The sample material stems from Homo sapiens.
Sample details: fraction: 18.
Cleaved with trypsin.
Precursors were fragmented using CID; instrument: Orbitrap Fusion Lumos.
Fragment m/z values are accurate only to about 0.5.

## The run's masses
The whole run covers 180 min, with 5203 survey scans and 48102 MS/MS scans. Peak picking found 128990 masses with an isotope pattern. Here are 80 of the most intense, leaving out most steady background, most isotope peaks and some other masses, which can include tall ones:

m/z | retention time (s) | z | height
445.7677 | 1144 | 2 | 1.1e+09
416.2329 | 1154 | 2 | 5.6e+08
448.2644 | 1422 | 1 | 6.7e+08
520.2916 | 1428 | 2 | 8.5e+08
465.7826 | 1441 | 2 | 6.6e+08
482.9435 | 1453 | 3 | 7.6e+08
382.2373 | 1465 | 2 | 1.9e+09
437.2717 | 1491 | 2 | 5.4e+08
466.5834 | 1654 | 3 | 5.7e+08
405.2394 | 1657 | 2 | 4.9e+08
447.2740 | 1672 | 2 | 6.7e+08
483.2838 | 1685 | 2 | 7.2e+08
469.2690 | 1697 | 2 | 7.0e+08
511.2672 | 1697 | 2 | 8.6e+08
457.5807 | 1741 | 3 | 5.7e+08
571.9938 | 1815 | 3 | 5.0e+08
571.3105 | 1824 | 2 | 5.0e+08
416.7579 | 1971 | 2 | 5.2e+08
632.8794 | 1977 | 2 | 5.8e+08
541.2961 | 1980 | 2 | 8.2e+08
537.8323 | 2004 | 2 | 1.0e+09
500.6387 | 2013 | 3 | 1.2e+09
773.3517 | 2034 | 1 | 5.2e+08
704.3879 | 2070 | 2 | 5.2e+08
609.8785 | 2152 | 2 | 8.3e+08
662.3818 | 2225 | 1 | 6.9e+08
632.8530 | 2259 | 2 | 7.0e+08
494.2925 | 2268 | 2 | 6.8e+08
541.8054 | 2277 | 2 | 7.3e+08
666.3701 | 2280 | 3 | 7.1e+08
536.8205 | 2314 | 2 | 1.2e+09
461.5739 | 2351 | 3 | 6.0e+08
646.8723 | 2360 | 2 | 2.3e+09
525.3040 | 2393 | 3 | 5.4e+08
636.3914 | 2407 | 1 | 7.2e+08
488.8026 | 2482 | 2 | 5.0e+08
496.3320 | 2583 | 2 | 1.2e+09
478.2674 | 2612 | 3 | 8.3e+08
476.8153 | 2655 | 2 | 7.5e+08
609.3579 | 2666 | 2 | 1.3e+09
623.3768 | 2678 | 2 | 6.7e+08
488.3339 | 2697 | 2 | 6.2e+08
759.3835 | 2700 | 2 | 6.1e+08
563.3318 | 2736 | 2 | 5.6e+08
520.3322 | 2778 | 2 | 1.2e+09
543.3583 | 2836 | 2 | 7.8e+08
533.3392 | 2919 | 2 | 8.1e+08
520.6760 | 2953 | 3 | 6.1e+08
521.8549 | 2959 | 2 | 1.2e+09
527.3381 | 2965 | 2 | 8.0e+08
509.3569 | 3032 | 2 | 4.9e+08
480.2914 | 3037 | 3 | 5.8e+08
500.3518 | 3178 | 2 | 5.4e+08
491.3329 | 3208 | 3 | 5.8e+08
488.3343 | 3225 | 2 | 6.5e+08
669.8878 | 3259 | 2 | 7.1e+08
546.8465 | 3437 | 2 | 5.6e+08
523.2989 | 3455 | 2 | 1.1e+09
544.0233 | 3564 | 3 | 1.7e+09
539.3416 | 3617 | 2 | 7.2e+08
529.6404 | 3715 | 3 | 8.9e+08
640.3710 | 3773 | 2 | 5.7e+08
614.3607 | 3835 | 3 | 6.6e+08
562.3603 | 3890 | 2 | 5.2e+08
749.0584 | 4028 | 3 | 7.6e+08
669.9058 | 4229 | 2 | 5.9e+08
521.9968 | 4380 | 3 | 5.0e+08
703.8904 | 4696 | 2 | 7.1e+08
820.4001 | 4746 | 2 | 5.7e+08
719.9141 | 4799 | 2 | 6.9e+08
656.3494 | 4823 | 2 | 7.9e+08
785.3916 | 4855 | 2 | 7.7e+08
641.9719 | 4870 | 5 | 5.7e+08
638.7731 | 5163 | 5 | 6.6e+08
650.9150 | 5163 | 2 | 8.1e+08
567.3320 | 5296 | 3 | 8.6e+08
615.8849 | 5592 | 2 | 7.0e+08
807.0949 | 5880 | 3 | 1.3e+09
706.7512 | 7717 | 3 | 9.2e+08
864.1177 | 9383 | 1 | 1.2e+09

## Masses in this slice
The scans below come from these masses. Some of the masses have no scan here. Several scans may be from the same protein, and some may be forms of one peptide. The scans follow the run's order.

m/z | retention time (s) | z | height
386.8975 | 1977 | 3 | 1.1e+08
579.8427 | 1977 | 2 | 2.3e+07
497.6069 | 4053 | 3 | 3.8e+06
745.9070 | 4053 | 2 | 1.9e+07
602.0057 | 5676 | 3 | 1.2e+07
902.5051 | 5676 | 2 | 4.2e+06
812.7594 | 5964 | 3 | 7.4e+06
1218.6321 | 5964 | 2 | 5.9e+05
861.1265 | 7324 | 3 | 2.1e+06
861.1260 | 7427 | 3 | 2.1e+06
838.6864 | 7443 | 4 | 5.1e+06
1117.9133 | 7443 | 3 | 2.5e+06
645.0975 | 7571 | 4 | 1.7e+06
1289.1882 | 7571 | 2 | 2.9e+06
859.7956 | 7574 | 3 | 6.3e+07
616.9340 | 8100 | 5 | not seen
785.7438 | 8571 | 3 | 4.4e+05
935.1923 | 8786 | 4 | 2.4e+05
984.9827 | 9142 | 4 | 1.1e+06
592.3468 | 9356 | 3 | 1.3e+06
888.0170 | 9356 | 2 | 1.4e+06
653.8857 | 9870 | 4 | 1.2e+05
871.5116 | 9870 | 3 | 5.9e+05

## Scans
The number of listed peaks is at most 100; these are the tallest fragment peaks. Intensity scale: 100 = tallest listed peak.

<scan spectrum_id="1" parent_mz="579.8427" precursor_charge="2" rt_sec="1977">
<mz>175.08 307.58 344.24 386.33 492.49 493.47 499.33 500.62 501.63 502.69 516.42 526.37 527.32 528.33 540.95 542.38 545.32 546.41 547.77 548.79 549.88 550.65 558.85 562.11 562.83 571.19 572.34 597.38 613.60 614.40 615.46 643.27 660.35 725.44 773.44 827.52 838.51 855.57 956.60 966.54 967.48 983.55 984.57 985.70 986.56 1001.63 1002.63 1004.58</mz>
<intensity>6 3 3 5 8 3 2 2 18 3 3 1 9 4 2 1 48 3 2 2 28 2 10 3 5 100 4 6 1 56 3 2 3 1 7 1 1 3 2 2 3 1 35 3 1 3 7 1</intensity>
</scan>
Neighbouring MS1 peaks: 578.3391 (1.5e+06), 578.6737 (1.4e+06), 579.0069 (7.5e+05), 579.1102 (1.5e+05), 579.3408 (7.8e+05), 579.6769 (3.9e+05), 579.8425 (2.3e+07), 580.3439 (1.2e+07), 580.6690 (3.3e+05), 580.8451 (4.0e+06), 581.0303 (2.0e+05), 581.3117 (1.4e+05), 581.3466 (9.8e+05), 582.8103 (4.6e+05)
What each peak is:
y1 +R: 175.08
y4 +QLE: 545.32
y5 +D: 660.35
y6 +L: 773.44
b1 +[TMT6plex]-R: 386.33
b2 +L: 499.33
b3 +D: 614.40
b5 +QL: 855.57
b6 +E: 984.57
y4-H2O: 527.32
b3-NH3: 597.38
b4-NH3: 725.44
b5-NH3: 838.51
b6-H2O: 966.54
b6-NH3: 967.48
parent-H2O²⁺: 571.19
y4 13C: 546.41
b3 13C: 615.46
b6 13C: 985.70
Hits:
#1 [TMT6plex]-RLDQLER - very strong
Protein: Coiled-coil domain-containing protein 124 (CCDC124, Q96CT7)

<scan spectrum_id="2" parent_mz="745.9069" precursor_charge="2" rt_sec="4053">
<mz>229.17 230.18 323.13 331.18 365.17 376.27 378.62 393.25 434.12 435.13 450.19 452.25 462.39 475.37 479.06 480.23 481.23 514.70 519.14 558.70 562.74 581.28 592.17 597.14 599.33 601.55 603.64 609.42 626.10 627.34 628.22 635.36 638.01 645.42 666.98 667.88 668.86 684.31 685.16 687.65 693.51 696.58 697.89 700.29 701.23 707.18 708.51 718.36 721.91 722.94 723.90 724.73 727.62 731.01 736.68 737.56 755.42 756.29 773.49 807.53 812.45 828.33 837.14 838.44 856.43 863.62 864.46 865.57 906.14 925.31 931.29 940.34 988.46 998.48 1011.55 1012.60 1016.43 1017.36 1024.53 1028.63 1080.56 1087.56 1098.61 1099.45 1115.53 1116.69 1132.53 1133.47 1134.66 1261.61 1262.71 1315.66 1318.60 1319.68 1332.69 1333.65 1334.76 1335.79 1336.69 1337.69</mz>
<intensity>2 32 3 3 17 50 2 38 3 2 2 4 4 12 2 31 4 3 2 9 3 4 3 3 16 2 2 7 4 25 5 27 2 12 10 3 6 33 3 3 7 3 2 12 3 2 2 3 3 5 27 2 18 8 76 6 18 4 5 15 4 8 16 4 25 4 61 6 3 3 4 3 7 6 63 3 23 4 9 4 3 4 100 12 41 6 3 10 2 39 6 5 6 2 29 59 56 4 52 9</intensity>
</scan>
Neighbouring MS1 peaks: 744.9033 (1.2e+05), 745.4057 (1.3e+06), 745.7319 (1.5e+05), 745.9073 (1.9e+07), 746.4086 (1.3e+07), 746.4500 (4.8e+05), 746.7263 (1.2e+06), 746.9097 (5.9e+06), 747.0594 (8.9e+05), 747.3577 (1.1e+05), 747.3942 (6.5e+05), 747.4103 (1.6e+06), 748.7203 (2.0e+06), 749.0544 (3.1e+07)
What each peak is:
y1 +K[TMT6plex]: 376.27
y2 +V: 475.37
y3 +C[Carbamidomethyl]: 635.36
y5 +AT: 807.53
y6 +G: 864.46
y7 +F: 1011.55
y8 +S: 1098.61
b1 +[TMT6plex]-Y: 393.25
b2 +S: 480.23
b3 +F: 627.34
b4 +G: 684.31
b5 +A: 755.42
b6 +T: 856.43
b7 +C[Carbamidomethyl]: 1016.43
b8 +V: 1115.53
y4-H2O: 718.36
y8-H2O: 1080.56
b2-H2O: 462.39
b3-H2O: 609.42
b6-H2O: 838.44
b7-H2O: 998.48
a1: 365.17
a2: 452.25
a3: 599.33
a7: 988.46
a8: 1087.56
parent-H2O²⁺: 736.68
b2 13C: 481.23
b3 13C: 628.22
b4 13C: 685.16
b5 13C: 756.29
y6 13C: 865.57
y7 13C: 1012.60
b7 13C: 1017.36
y8 13C: 1099.45
b8 13C: 1116.69
Hits:
#1 [TMT6plex]-YSFGATC[Carbamidomethyl]VK[TMT6plex] - very strong
Protein: Epidermal growth factor receptor (EGFR, P00533)

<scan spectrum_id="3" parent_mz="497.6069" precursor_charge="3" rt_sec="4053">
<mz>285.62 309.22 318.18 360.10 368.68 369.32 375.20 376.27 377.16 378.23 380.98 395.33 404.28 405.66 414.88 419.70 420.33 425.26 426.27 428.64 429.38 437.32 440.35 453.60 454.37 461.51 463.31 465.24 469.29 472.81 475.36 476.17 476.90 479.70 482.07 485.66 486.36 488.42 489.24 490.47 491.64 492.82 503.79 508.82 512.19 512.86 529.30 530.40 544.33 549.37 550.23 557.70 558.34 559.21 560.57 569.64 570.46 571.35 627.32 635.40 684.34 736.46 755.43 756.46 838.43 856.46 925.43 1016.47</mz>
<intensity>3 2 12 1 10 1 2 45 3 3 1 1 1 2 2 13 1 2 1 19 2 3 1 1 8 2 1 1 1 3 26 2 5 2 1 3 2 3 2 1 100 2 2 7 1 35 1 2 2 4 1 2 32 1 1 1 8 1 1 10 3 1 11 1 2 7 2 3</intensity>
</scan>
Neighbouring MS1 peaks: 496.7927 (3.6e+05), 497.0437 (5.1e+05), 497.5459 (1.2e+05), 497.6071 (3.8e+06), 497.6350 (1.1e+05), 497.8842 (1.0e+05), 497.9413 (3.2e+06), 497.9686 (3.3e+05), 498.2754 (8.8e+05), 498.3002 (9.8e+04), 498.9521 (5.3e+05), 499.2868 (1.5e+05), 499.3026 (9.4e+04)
The same neutral mass as scan 2, at another charge and at about the same time. Recurring here: that scan's b4, b5, b6, b7, y1, y2 and y3.
What each peak is:
y1 +K[TMT6plex]: 376.27
y2 +V: 475.36
y3 +C[Carbamidomethyl]: 635.40
y3²⁺: 318.18
y4²⁺ +T: 368.68
b4: 684.34
b5 +A: 755.43
b6 +T: 856.46
b6²⁺: 428.64
b7 +C[Carbamidomethyl]: 1016.47
b7²⁺: 508.82
b8²⁺ +V: 558.34
b6-H2O²⁺: 419.70
b8-H2O²⁺: 549.37
parent-H2O³⁺: 491.64
y1 13C: 377.16
y2 13C: 476.17
b5 13C: 756.46
Hits:
#1 [TMT6plex]-YSFGATC[Carbamidomethyl]VK[TMT6plex] - very strong
Protein: Epidermal growth factor receptor (EGFR, P00533)

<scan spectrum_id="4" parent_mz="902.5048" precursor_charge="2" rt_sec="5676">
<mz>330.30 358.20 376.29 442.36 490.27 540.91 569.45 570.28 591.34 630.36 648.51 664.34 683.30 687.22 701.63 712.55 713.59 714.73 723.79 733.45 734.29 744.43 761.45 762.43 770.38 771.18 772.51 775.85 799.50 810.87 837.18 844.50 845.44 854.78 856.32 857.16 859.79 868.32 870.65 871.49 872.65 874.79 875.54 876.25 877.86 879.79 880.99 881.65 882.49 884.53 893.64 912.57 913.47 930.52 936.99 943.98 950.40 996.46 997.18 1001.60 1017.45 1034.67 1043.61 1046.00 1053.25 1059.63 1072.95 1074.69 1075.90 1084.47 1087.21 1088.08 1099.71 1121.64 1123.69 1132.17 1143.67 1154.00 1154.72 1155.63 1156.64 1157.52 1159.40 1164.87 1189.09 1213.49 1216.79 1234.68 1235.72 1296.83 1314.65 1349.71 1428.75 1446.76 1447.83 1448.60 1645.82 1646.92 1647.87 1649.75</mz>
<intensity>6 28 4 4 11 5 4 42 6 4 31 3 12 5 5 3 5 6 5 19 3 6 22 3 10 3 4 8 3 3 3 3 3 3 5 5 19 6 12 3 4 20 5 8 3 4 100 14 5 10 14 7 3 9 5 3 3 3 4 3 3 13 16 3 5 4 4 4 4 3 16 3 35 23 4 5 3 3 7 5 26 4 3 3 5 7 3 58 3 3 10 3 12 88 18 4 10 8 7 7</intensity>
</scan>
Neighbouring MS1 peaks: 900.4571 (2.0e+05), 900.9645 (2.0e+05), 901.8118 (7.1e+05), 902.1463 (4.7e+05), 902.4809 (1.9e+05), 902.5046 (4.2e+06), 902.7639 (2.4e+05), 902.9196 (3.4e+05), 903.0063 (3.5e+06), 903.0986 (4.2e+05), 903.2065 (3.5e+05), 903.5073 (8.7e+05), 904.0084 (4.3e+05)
What each peak is:
y1 +K[TMT6plex]: 376.29
y3 +GG: 490.27
y4 +T: 591.34
y5 +G: 648.51
y6 +L: 761.45
y8 +C[Carbamidomethyl]I: 1034.67
y9 +S: 1121.64
y10 +I: 1234.68
y11 +D: 1349.71
y12 +P: 1446.76
b1 +[TMT6plex]-Q: 358.20
b3 +PD: 570.28
b4 +I: 683.30
b5 +S: 770.38
b6 +C[Carbamidomethyl]: 930.52
b7 +I: 1043.61
b8 +L: 1156.64
b10 +GT: 1314.65
b12 +GG: 1428.75
y5-H2O: 630.36
y6-NH3: 744.43
a1: 330.30
parent-H2O²⁺: 893.64
y6 13C: 762.43
b8 13C: 1157.52
y10 13C: 1235.72
y12 13C: 1447.83
Hits:
#1 [TMT6plex]-QPDISC[Carbamidomethyl]ILGTGGK[TMT6plex] - very strong
Protein: Nuclear pore complex protein Nup107 (NUP107, P57740)

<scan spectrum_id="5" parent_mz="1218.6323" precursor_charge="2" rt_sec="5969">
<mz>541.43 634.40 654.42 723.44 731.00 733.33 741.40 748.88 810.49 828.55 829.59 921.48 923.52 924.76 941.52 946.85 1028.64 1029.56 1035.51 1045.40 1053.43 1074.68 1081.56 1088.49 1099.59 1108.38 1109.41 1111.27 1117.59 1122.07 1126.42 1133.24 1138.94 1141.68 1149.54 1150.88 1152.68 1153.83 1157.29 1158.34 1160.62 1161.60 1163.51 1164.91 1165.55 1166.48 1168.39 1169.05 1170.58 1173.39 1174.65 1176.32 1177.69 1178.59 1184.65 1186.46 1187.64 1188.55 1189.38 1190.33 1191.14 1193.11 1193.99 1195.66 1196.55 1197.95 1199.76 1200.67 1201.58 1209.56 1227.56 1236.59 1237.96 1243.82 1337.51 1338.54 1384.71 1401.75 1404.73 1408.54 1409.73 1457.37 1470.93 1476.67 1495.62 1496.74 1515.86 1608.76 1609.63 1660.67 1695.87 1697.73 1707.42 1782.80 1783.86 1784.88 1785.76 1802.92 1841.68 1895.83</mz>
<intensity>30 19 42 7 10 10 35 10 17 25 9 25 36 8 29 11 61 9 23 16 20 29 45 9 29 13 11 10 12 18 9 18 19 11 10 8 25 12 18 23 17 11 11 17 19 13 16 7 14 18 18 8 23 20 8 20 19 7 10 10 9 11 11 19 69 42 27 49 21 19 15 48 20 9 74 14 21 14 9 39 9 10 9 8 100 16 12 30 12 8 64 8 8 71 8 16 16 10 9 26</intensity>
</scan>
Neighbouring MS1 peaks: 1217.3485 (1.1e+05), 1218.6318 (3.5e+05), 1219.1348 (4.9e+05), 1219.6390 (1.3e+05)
What each peak is:
y5: 634.40
y6 +V: 733.33
y8 +ST: 921.48
y9 +N: 1035.51
y10 +N: 1149.54
y11 +S: 1236.59
y12 +T: 1337.51
y13 +A: 1408.54
y14 +S: 1495.62
y15 +L: 1608.76
y16 +S: 1695.87
y17 +S: 1782.80
y18 +L: 1895.83
b3 +[TMT6plex]-TPL: 541.43
b4 +L: 654.42
b5 +S: 741.40
b6 +S: 828.55
b7 +L: 941.52
b8 +S: 1028.64
b9 +A: 1099.59
b10 +T: 1200.67
b12 +SN: 1401.75
b13 +N: 1515.86
b16 +STV: 1802.92
b5-H2O: 723.44
b6-H2O: 810.49
b7-H2O: 923.52
b9-H2O: 1081.56
b12-NH3: 1384.71
b16-H2O: 1784.88
parent-H2O²⁺: 1209.56
b6 13C: 829.59
b8 13C: 1029.56
b10 13C: 1201.58
y12 13C: 1338.54
y13 13C: 1409.73
y14 13C: 1496.74
y15 13C: 1609.63
y17 13C: 1783.86
b16-H2O 13C: 1785.76
Hits:
#1 [TMT6plex]-TPLLSSLSATSNNSTVAC[Carbamidomethyl]IDR - very strong
Protein: Epidermal growth factor receptor (EGFR, P00533)

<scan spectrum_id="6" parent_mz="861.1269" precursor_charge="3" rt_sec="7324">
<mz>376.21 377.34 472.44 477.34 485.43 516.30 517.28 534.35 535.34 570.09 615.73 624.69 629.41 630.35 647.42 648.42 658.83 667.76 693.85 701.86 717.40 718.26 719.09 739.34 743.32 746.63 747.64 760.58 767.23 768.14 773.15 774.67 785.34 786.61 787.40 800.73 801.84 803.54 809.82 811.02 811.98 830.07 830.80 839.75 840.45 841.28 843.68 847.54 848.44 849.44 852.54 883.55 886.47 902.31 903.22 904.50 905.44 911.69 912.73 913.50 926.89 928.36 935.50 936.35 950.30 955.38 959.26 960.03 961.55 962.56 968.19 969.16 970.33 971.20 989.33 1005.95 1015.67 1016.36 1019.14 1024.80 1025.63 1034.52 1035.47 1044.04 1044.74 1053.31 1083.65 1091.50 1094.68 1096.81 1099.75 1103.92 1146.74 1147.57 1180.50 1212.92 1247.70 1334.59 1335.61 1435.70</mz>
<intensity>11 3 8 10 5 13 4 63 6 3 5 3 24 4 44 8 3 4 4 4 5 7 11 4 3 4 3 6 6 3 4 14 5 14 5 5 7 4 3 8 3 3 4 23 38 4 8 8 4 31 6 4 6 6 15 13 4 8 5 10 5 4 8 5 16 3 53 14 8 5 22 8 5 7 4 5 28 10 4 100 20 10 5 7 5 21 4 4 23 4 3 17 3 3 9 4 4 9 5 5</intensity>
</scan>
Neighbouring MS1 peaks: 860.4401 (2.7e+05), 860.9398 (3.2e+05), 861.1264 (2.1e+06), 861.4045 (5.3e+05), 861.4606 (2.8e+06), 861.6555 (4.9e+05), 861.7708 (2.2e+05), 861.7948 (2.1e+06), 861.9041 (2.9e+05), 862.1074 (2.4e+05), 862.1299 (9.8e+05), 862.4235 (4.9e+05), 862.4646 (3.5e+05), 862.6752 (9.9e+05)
What each peak is: none
Hits: no peptide assigned

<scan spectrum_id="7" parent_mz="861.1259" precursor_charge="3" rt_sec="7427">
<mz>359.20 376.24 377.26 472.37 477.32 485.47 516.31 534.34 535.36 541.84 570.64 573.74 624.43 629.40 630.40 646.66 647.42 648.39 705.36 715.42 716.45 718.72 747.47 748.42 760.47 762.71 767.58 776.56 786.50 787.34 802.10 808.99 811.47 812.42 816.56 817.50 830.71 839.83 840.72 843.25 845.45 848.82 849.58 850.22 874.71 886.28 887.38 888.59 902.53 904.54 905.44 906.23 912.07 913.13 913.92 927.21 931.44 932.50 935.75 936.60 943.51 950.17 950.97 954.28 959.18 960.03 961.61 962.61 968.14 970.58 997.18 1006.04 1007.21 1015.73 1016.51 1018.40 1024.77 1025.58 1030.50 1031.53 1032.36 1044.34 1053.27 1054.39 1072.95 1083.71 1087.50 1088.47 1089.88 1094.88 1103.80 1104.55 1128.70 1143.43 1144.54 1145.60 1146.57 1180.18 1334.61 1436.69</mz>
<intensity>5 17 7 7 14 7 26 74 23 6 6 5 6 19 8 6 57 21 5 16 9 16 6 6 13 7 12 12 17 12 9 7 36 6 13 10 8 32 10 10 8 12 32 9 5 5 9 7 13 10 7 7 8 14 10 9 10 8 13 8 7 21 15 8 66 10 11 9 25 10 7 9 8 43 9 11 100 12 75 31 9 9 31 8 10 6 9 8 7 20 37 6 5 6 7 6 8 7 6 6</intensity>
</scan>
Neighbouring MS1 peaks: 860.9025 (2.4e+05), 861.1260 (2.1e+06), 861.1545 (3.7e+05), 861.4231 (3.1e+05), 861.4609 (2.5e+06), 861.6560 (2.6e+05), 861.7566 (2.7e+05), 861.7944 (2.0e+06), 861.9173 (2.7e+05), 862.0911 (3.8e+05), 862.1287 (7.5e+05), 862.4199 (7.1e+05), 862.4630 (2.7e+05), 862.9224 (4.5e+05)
What each peak is:
y1 +K[TMT6plex]: 376.24
y2 +T: 477.32
y3 +G: 534.34
y4 +L: 647.42
y5 +I: 760.47
y7 +GS: 904.54
y8 +G: 961.61
y10 +GQ: 1146.57
y10²⁺: 573.74
y11²⁺ +T: 624.43
y14²⁺ +GGW[Trp->Kynurenin]: 776.56
b2 +[TMT6plex]-EI: 472.37
b4 +GW: 715.42
b5 +T: 816.56
b6 +D: 931.44
b7 +V: 1030.50
b8 +G: 1087.50
b9 +G: 1144.54
b10 +W[Trp->Kynurenin]: 1334.61
b14²⁺: 839.83
b17²⁺ +GSI: 968.14
b18²⁺ +L: 1024.77
b19²⁺ +G: 1053.27
b20²⁺ +T: 1103.80
y3-H2O: 516.31
y4-H2O: 629.40
y8-H2O: 943.51
y10-H2O: 1128.70
y14-H2O²⁺: 767.58
b13-H2O²⁺: 802.10
b16-H2O²⁺: 902.53
b17-H2O²⁺: 959.18
b18-H2O²⁺: 1015.73
y3 13C: 535.36
y4 13C: 648.39
b4 13C: 716.45
y7 13C: 905.44
b7 13C: 1031.53
b8 13C: 1088.47
Hits:
#1 [TMT6plex]-EIGWTDVGGW[Trp->Kynurenin]TGQGGSILGTK[TMT6plex] - strong
Protein: ATP-dependent 6-phosphofructokinase, platelet type (PFKP, Q01813)

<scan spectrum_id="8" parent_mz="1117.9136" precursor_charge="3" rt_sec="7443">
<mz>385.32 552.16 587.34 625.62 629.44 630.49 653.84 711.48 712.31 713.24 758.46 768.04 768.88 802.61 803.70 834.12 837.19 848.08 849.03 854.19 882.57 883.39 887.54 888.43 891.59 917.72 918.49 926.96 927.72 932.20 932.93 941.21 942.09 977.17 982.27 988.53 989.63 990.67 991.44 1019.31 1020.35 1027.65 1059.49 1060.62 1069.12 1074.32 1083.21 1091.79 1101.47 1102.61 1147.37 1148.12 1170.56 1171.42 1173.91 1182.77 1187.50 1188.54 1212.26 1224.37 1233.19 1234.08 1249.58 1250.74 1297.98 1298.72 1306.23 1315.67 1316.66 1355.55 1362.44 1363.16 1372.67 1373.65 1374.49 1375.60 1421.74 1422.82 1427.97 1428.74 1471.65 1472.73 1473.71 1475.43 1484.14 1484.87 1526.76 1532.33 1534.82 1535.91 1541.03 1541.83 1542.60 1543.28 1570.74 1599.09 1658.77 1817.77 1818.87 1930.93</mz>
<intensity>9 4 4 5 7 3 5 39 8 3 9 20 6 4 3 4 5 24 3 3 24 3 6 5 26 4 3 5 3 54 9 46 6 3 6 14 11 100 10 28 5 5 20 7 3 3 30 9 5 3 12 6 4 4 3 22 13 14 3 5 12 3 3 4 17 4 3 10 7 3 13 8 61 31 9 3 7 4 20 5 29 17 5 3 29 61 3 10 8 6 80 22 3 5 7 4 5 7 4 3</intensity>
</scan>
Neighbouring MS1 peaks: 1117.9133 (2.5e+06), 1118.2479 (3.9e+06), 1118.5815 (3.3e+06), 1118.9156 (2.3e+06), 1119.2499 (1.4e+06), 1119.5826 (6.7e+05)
What each peak is:
y3 +LPR: 385.32
y5 +ML: 629.44
y6 +E: 758.46
y7 +E: 887.54
y9 +AT: 1059.49
y10 +Q: 1187.50
y11 +Q: 1315.67
y12 +G: 1372.67
y13 +V: 1471.65
y14 +V: 1570.74
y16 +C[Carbamidomethyl]S: 1817.77
y17 +I: 1930.93
b1 +[TMT6plex]-K[TMT6plex]: 587.34
b7: 1249.58
b8²⁺ +G: 653.84
b9 +D: 1421.74
b9²⁺: 711.48
b10 +I: 1534.82
b10²⁺: 768.04
b11²⁺ +C[Carbamidomethyl]: 848.08
b12²⁺ +S: 891.59
b13²⁺ +V: 941.21
b14²⁺ +V: 990.67
b15²⁺ +G: 1019.31
b16²⁺ +Q: 1083.21
b17²⁺ +Q: 1147.37
b19²⁺ +AT: 1233.19
b20²⁺ +E: 1297.98
b21²⁺ +E: 1362.44
b22²⁺ +M: 1427.97
b23²⁺ +L: 1484.14
b24²⁺ +L: 1541.03
y10-NH3: 1170.56
b12-H2O²⁺: 882.57
b13-H2O²⁺: 932.20
b5 or y8: 988.53
b18²⁺ or y21²⁺: 1182.77
y5 13C: 630.49
y9 13C: 1060.62
y10-NH3 13C: 1171.42
y11 13C: 1316.66
y12 13C: 1373.65
b9 13C: 1422.82
y13 13C: 1472.73
b10 13C: 1535.91
y16 13C: 1818.87
Hits:
#1 [TMT6plex]-K[TMT6plex]VC[Carbamidomethyl]AANFGDIC[Carbamidomethyl]SVVGQQATEEMLLPR - very strong
Protein: Serine/threonine-protein phosphatase 4 regulatory subunit 1 (PPP4R1, Q8TF05)

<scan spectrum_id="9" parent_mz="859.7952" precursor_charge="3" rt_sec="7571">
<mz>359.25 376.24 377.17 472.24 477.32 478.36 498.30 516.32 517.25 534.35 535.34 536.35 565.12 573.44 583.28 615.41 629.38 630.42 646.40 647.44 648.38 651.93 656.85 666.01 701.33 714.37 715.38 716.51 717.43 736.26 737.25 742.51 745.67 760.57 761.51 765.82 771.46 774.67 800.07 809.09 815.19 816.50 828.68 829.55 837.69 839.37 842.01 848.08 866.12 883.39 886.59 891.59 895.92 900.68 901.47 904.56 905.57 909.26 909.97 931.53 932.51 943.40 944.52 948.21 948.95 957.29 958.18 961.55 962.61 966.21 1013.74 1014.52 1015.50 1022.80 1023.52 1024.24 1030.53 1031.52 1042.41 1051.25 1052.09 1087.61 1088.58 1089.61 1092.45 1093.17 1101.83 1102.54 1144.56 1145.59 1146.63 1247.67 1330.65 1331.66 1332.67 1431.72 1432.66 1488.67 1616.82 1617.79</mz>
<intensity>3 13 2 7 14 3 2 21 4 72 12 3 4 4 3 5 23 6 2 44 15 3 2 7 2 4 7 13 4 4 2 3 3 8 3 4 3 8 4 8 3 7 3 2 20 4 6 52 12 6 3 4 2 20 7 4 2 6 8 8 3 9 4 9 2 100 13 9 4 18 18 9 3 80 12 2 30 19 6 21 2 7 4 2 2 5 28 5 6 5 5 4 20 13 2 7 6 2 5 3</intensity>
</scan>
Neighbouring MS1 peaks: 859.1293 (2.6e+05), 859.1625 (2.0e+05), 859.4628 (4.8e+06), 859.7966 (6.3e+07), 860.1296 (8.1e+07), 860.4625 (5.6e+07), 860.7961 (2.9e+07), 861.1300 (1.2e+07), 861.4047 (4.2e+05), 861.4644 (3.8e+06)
Compared with scan 7, the neutral mass is about 3.99 Da lighter. Recurring here: that scan's y1, y2, y3, y4, y5, y7, y8 and y10. Moved by the same mass, divided by the ion's charge: that scan's b10 to 1330.65, b14²⁺ to 837.69, b17²⁺ to 966.21, b18²⁺ to 1022.80, b19²⁺ to 1051.25.
What each peak is:
y1 +K[TMT6plex]: 376.24
y2 +T: 477.32
y3 +G: 534.35
y4 +L: 647.44
y5 +I: 760.57
y7 +GS: 904.56
y8 +G: 961.55
y10 +GQ: 1146.63
y11 +T: 1247.67
y14²⁺ +GGW: 774.67
b2 +[TMT6plex]-EI: 472.24
b4 +GW: 715.38
b5 +T: 816.50
b6 +D: 931.53
b7 +V: 1030.53
b8 +G: 1087.61
b9 +G: 1144.56
b10 +W: 1330.65
b11 +T: 1431.72
b11²⁺: 716.51
b12 +G: 1488.67
b13 +Q: 1616.82
b14²⁺ +G: 837.69
b15²⁺ +G: 866.12
b17²⁺ +SI: 966.21
b18²⁺ +L: 1022.80
b19²⁺ +G: 1051.25
b20²⁺ +T: 1101.83
y3-H2O: 516.32
y4-H2O: 629.38
y5-H2O: 742.51
y7-H2O: 886.59
b16-H2O²⁺: 900.68
b17-H2O²⁺: 957.29
b18-H2O²⁺: 1013.74
y1 13C: 377.17
y2 13C: 478.36
y3-H2O 13C: 517.25
y3 13C: 535.34
y4 13C: 648.38
y5 13C: 761.51
y7 13C: 905.57
b6 13C: 932.51
y8 13C: 962.61
b7 13C: 1031.52
b8 13C: 1088.58
b9 13C: 1145.59
b10 13C: 1331.66
b11 13C: 1432.66
b13 13C: 1617.79
Hits:
#1 [TMT6plex]-EIGWTDVGGWTGQGGSILGTK[TMT6plex] - very strong
Protein: ATP-dependent 6-phosphofructokinase, platelet type (PFKP, Q01813)

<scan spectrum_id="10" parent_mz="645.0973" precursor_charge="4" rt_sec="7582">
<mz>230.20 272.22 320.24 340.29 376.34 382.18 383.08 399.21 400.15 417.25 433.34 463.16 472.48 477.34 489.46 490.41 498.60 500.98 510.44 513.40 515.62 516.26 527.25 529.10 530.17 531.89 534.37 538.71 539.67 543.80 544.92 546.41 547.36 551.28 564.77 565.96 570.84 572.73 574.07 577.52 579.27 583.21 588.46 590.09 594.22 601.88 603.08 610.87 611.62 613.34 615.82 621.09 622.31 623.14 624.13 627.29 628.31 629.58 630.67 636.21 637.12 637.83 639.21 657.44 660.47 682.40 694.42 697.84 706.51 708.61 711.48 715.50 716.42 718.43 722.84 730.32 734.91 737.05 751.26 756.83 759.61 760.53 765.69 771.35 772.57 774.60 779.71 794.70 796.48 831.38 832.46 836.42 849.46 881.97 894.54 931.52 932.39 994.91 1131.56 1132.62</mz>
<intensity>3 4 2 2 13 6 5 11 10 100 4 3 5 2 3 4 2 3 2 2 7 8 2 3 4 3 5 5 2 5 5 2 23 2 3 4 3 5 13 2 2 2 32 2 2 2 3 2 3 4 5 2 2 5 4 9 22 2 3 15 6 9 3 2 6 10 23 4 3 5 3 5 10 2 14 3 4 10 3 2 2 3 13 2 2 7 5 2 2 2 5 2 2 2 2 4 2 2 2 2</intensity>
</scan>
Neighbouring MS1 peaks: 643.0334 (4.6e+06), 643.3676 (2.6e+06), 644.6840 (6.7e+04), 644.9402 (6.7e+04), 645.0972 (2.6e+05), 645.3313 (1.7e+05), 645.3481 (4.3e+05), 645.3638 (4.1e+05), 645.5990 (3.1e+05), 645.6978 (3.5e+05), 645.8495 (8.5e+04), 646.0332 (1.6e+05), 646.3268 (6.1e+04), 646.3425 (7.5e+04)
The same neutral mass as scan 9, at another charge and at about the same time. Shared peaks include scan 9's b4, b6, b11²⁺, y1, y3, y5 and y14²⁺.
What each peak is:
y1 +K[TMT6plex]: 376.34
y3 +GT: 534.37
y5 +IL: 760.53
y10²⁺: 574.07
y14²⁺: 774.60
b4: 715.50
b6 +TD: 931.52
b11²⁺: 716.42
y13-H2O²⁺: 737.05
y14-H2O²⁺: 765.69
y3-H2O or b7²⁺: 516.26
b6 13C: 932.39
Hits:
#1 [TMT6plex]-EIGWTDVGGWTGQGGSILGTK[TMT6plex] - very strong
Protein: ATP-dependent 6-phosphofructokinase, platelet type (PFKP, Q01813)

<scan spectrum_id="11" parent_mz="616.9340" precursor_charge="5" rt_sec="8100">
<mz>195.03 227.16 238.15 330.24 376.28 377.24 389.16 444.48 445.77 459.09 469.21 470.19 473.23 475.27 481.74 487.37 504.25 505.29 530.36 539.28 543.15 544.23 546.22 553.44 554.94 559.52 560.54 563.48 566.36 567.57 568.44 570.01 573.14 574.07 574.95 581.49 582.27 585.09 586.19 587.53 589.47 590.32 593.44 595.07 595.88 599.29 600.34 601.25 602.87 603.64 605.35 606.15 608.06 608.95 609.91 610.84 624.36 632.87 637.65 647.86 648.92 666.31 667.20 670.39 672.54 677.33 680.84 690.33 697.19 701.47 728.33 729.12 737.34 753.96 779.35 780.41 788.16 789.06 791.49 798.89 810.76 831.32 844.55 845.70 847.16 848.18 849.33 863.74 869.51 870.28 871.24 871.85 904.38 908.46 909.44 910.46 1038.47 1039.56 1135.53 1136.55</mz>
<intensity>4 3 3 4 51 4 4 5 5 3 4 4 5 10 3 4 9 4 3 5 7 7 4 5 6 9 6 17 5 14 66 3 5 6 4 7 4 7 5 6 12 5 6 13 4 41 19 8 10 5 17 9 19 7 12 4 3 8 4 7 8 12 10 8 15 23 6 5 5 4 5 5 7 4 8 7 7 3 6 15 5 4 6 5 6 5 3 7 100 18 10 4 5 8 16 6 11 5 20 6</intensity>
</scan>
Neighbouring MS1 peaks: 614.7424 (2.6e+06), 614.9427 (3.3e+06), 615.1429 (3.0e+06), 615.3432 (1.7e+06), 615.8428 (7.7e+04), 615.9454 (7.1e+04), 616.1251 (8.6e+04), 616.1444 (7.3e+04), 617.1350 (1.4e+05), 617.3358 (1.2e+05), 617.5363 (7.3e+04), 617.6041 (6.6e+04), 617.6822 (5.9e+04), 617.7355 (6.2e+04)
What each peak is:
y1 +K[TMT6plex]: 376.28
y2 +V: 475.27
y9²⁺: 632.87
b1 +[TMT6plex]-K[TMT6plex]: 587.53
b6²⁺: 609.91
b7²⁺ +I: 666.31
b11²⁺: 909.44
b16³⁺: 798.89
b18³⁺ +PD: 869.51
a1: 559.52
y1 13C: 377.24
Hits:
#1 [TMT6plex]-K[TMT6plex]ELEEMIENLEPHIDDPDVK[TMT6plex] - very strong
Protein: Serine/threonine-protein phosphatase 4 regulatory subunit 1 (PPP4R1, Q8TF05)

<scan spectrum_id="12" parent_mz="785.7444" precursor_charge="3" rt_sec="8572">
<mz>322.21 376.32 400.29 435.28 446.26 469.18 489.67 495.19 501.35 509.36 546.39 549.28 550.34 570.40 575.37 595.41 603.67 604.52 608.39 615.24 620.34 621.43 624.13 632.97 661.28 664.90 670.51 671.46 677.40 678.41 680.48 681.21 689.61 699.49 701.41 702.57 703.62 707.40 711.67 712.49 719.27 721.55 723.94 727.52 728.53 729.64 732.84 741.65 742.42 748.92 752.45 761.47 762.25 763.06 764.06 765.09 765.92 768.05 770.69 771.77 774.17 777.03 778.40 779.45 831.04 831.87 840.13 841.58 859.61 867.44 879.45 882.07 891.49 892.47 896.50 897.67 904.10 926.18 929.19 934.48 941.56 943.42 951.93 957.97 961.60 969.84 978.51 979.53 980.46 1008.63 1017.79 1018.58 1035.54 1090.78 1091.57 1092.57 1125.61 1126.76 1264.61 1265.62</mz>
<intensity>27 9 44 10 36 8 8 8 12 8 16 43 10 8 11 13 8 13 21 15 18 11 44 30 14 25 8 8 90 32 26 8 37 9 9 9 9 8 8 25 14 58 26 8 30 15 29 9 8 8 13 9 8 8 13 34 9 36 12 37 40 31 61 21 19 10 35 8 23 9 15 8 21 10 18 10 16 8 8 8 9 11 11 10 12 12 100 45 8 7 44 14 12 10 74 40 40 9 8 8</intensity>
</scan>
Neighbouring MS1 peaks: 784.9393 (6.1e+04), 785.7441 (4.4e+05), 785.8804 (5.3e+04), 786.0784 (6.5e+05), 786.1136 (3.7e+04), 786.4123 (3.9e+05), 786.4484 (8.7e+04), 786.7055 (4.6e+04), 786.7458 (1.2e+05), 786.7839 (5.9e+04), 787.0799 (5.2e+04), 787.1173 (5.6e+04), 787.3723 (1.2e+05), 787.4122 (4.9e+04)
What each peak is:
y2 +FR: 322.21
y3 +L: 435.28
y4 +N: 549.28
y5 +A: 620.34
y6 +G: 677.40
y7 +T: 778.40
y8 +L: 891.49
y8²⁺: 446.26
y10 +GS: 1035.54
y12²⁺ +GD: 604.52
y13 +G: 1264.61
y13²⁺: 632.97
b2 +[TMT6plex]-GI: 400.29
b3 +T: 501.35
b5 +NL: 728.53
b6 +C[Trioxidation]: 879.45
b8 +VI: 1091.57
b13²⁺: 732.84
b15²⁺ +LT: 840.13
b17²⁺ +GA: 904.10
b19²⁺ +NL: 1017.79
y10-H2O²⁺: 509.36
b16-H2O²⁺: 859.61
b19-H2O²⁺: 1008.63
b12-H2O²⁺ or y14-H2O²⁺: 680.48
y14²⁺ or b12²⁺: 689.61
y9 or b7: 978.51
y4 13C: 550.34
y6 13C: 678.41
b5 13C: 729.64
y7 13C: 779.45
y8 13C: 892.47
b8 13C: 1092.57
y13 13C: 1265.62
Hits:
#1 [TMT6plex]-GITNLC[Trioxidation]VIGGDGSLTGANLFR - moderate
#2 [TMT6plex]-GITNLC[Trioxidation]VIGGDGSLTGANIFR - very weak
The sequence fits with Ile and with Leu.
Protein: ATP-dependent 6-phosphofructokinase, platelet type (PFKP, Q01813) (or a close relative)

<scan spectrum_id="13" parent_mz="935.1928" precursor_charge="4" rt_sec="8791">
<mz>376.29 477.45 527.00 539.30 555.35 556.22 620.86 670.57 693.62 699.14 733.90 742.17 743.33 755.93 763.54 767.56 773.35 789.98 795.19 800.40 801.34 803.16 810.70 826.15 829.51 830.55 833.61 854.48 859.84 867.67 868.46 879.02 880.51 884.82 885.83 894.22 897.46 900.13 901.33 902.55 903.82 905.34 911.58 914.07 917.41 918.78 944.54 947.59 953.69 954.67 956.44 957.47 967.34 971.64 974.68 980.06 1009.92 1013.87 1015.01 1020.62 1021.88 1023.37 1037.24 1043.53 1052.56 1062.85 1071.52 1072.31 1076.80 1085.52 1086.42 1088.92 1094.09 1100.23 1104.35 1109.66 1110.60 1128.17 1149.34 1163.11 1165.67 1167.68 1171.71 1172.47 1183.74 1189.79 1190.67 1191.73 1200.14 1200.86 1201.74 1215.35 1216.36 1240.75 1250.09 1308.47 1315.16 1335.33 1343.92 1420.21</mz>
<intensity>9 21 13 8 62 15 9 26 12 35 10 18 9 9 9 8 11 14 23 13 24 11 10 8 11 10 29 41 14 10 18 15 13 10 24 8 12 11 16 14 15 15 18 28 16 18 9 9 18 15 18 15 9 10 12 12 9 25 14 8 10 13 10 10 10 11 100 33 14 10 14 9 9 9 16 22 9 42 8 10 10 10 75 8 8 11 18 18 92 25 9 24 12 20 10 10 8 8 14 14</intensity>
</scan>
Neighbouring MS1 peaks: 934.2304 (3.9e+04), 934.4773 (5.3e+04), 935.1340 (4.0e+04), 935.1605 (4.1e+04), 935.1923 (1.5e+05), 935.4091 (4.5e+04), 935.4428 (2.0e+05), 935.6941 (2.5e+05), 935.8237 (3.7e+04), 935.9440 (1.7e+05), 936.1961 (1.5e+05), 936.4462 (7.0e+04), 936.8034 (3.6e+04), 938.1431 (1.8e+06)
What each peak is:
y15²⁺: 826.15
y19²⁺: 1071.52
y20²⁺ +I: 1128.17
y21²⁺ +S: 1171.71
y22²⁺ +G: 1200.14
y24²⁺ +MV: 1315.16
y25²⁺ +G: 1343.92
b5: 854.48
b6 +V: 953.69
b8 +VG: 1109.66
b8²⁺: 555.35
b9 +M: 1240.75
b11²⁺ +VG: 699.14
b7 or y10-H2O: 1052.56
b8 13C: 1110.60
Hits:
#1 [TMT6plex]-YAYLNVVGMVGSIDNDFC[Carbamidomethyl]GTDM[Oxidation]TIGTDSALHR - strong
Protein: ATP-dependent 6-phosphofructokinase, platelet type (PFKP, Q01813)

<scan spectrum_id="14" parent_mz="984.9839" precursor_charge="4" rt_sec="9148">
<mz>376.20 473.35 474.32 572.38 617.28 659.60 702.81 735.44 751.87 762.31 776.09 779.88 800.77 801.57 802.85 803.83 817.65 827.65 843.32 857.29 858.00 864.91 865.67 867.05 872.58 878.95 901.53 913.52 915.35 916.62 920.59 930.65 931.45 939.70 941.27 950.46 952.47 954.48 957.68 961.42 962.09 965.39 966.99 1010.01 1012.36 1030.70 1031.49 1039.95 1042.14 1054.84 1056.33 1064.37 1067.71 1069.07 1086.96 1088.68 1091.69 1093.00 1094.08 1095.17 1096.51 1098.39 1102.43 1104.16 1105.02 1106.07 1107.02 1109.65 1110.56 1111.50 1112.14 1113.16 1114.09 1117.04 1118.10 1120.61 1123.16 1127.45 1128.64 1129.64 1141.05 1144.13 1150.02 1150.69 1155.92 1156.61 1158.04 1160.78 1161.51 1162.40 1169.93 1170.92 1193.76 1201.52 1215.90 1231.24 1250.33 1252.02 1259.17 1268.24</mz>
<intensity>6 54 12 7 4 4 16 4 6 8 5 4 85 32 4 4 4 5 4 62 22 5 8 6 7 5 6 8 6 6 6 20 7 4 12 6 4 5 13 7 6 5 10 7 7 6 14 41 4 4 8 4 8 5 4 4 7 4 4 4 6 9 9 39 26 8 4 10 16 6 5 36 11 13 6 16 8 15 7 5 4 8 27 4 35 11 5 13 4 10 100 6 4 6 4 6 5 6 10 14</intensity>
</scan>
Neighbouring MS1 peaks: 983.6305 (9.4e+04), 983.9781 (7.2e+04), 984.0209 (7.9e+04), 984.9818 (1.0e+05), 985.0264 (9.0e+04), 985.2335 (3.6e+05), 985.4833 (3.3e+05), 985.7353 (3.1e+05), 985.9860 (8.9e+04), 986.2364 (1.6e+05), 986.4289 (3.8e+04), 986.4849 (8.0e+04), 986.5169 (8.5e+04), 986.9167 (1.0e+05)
What each peak is:
y1 +K[TMT6plex]: 376.20
y2 +P: 473.35
y3 +V: 572.38
y6 +NQS: 901.53
y12²⁺: 800.77
y13²⁺ +L: 857.29
y14²⁺ +F: 930.65
b4: 762.31
b9: 1201.52
b18²⁺: 1113.16
b19²⁺ +L: 1169.93
b18-H2O²⁺: 1104.16
b19-H3PO4²⁺: 1120.61
b19-H2O²⁺ or y8-NH3: 1160.78
y2 13C: 474.32
Hits:
#1 [TMT6plex]-YS[Phospho]SDPTGALTEDSIDDTFLPVPEYINQSVPK[TMT6plex] - weak
#2 [TMT6plex]-YSS[Phospho]DPTGALTEDSIDDTFLPVPEYINQSVPK[TMT6plex] - very weak
#3 [TMT6plex]-Y[Phospho]SSDPTGALTEDSIDDTFLPVPEYINQSVPK[TMT6plex] - very weak
Positional isomers that this scan does not fully resolve.
Protein: Epidermal growth factor receptor (EGFR, P00533)

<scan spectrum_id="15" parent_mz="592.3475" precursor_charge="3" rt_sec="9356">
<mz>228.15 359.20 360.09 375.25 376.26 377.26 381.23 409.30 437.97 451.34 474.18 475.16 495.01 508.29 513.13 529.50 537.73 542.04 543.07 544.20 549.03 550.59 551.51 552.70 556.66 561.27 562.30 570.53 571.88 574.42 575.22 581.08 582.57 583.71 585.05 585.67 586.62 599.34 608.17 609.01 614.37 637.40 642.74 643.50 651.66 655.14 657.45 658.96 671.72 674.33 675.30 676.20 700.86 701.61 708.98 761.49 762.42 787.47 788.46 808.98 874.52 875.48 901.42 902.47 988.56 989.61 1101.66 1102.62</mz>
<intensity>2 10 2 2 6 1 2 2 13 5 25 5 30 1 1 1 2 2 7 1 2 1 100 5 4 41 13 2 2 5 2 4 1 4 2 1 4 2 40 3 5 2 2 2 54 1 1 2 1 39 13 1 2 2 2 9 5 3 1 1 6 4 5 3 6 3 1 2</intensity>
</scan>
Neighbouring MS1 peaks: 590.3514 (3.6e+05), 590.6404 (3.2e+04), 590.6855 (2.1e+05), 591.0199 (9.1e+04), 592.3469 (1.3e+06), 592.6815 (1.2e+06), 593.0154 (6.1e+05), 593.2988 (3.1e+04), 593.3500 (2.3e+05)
What each peak is:
y3 +PSR: 359.20
y4 +D: 474.18
y5 +S: 561.27
y6 +I: 674.33
y7 +L: 787.47
y8 +N: 901.42
y8²⁺: 451.34
b4: 614.37
b5 +F: 761.49
b6 +I: 874.52
b6²⁺: 437.97
b7 +N: 988.56
b7²⁺: 495.01
b8 +L: 1101.66
b8²⁺: 551.51
b9²⁺ +I: 608.17
b10²⁺ +S: 651.66
b11²⁺ +D: 708.98
y3 13C: 360.09
y4 13C: 475.16
y5 13C: 562.30
y6 13C: 675.30
b5 13C: 762.42
y7 13C: 788.46
y8 13C: 902.47
b7 13C: 989.61
Hits:
#1 [TMT6plex]-LSALFINLISDPSR - very strong
Protein: Serine/threonine-protein phosphatase 4 regulatory subunit 1 (PPP4R1, Q8TF05)

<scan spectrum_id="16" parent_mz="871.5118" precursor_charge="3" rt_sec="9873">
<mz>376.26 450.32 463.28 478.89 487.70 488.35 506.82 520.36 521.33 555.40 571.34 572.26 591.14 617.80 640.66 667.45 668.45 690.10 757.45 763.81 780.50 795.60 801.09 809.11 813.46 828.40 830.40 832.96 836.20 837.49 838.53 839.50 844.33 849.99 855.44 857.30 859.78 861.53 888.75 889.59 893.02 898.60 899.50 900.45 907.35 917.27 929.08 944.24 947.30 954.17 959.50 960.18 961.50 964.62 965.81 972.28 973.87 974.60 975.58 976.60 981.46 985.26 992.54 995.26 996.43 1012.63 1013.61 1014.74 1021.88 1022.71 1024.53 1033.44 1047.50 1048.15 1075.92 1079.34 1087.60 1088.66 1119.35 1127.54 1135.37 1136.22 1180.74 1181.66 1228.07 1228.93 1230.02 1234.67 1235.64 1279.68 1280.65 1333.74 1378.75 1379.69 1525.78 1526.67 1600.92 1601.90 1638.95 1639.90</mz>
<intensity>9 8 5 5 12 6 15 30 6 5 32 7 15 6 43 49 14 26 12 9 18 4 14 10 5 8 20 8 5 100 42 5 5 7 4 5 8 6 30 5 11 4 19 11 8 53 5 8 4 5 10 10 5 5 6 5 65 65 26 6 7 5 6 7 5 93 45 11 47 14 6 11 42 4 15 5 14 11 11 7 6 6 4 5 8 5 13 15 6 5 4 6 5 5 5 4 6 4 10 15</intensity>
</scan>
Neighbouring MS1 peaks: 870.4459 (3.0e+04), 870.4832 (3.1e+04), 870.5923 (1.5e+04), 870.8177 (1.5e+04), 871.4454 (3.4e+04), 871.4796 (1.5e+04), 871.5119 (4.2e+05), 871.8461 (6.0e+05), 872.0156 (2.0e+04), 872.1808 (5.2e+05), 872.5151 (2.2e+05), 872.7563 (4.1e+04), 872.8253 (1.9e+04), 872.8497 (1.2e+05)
What each peak is:
y1 +K[TMT6plex]: 376.26
y2 +S: 463.28
y3 +G: 520.36
y4 +F: 667.45
y5 +L: 780.50
y6 +G: 837.49
y7 +H: 974.60
y7²⁺: 487.70
y8 +L: 1087.60
y9 +F: 1234.67
y10 +V: 1333.74
y13 +PAV: 1600.92
y13²⁺: 801.09
y15²⁺ +AL: 893.02
y18²⁺ +GEA: 1021.88
y19²⁺ +D: 1079.34
b3 +[TMT6plex]-LLD: 571.34
b5 +GE: 757.45
b6 +A: 828.40
b7 +A: 899.50
b7²⁺: 450.32
b8 +L: 1012.63
b8²⁺: 506.82
b10 +PA: 1180.74
b10²⁺: 591.14
b11 +V: 1279.68
b11²⁺: 640.66
b12 +V: 1378.75
b12²⁺: 690.10
b13 +F: 1525.78
b13²⁺: 763.81
b14 +L: 1638.95
b15²⁺ +H: 888.75
b16²⁺ +G: 917.27
b17²⁺ +L: 973.87
b18²⁺ +F: 1047.50
b19²⁺ +G: 1075.92
b20²⁺ +S: 1119.35
b17-H2O²⁺: 964.62
y3 13C: 521.33
b3 13C: 572.26
y4 13C: 668.45
y6 13C: 838.53
b7 13C: 900.45
y7 13C: 975.58
b8 13C: 1013.61
y8 13C: 1088.66
y9 13C: 1235.64
b11 13C: 1280.65
b12 13C: 1379.69
b13 13C: 1526.67
y13 13C: 1601.90
Hits:
#1 [TMT6plex]-LLDGEAALPAVVFLHGLFGSK[TMT6plex] - very strong
Protein: sn-1-specific diacylglycerol lipase ABHD11 (ABHD11, Q8NFV4)

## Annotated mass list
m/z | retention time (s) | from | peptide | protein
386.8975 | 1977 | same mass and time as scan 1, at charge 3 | [TMT6plex]-RLDQLER | CCDC124
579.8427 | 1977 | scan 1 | [TMT6plex]-RLDQLER | CCDC124
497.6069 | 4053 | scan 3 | [TMT6plex]-YSFGATC[Carbamidomethyl]VK[TMT6plex] | EGFR
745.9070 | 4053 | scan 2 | [TMT6plex]-YSFGATC[Carbamidomethyl]VK[TMT6plex] | EGFR
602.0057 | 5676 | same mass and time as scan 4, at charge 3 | [TMT6plex]-QPDISC[Carbamidomethyl]ILGTGGK[TMT6plex] | NUP107
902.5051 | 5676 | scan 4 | [TMT6plex]-QPDISC[Carbamidomethyl]ILGTGGK[TMT6plex] | NUP107
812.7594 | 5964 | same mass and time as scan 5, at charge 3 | [TMT6plex]-TPLLSSLSATSNNSTVAC[Carbamidomethyl]IDR | EGFR
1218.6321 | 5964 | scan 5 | [TMT6plex]-TPLLSSLSATSNNSTVAC[Carbamidomethyl]IDR | EGFR
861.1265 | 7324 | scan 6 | unlabelled | -
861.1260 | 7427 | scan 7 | [TMT6plex]-EIGWTDVGGW[Trp->Kynurenin]TGQGGSILGTK[TMT6plex] | PFKP
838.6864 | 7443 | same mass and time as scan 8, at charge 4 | [TMT6plex]-K[TMT6plex]VC[Carbamidomethyl]AANFGDIC[Carbamidomethyl]SVVGQQATEEMLLPR | PPP4R1
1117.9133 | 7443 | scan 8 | [TMT6plex]-K[TMT6plex]VC[Carbamidomethyl]AANFGDIC[Carbamidomethyl]SVVGQQATEEMLLPR | PPP4R1
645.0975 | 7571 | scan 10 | [TMT6plex]-EIGWTDVGGWTGQGGSILGTK[TMT6plex] | PFKP
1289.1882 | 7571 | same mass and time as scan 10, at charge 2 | [TMT6plex]-EIGWTDVGGWTGQGGSILGTK[TMT6plex] | PFKP
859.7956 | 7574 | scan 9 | [TMT6plex]-EIGWTDVGGWTGQGGSILGTK[TMT6plex] | PFKP
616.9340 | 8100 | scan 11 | [TMT6plex]-K[TMT6plex]ELEEMIENLEPHIDDPDVK[TMT6plex] | PPP4R1
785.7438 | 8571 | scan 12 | [TMT6plex]-GITNLC[Trioxidation]VIGGDGSLTGANLFR (I or L uncertain) | PFKP (or a close relative)
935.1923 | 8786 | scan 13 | [TMT6plex]-YAYLNVVGMVGSIDNDFC[Carbamidomethyl]GTDM[Oxidation]TIGTDSALHR | PFKP
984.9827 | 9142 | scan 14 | [TMT6plex]-YS[Phospho]SDPTGALTEDSIDDTFLPVPEYINQSVPK[TMT6plex] (site uncertain) | EGFR
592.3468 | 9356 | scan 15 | [TMT6plex]-LSALFINLISDPSR | PPP4R1
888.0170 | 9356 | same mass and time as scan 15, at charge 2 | [TMT6plex]-LSALFINLISDPSR | PPP4R1
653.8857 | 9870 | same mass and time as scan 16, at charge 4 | [TMT6plex]-LLDGEAALPAVVFLHGLFGSK[TMT6plex] | ABHD11
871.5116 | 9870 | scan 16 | [TMT6plex]-LLDGEAALPAVVFLHGLFGSK[TMT6plex] | ABHD11

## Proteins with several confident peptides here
- Scans 2, 3, 5 and 14: 3 peptides of Epidermal growth factor receptor (EGFR, P00533). These scans cover residues 285-293, 1032-1052 and 1069-1099 of its 1210 residues.
- Scans 7, 9, 10, 12 and 13: 3 peptides of ATP-dependent 6-phosphofructokinase, platelet type (PFKP, Q01813). These scans cover residues 118-138, 162-193 and 460-480 of its 784 residues. 1 of the peptides could also come from a close relative.
- Scans 8, 11 and 15: 3 peptides of Serine/threonine-protein phosphatase 4 regulatory subunit 1 (PPP4R1, Q8TF05). These scans cover residues 231-256, 292-305 and 505-524 of its 950 residues.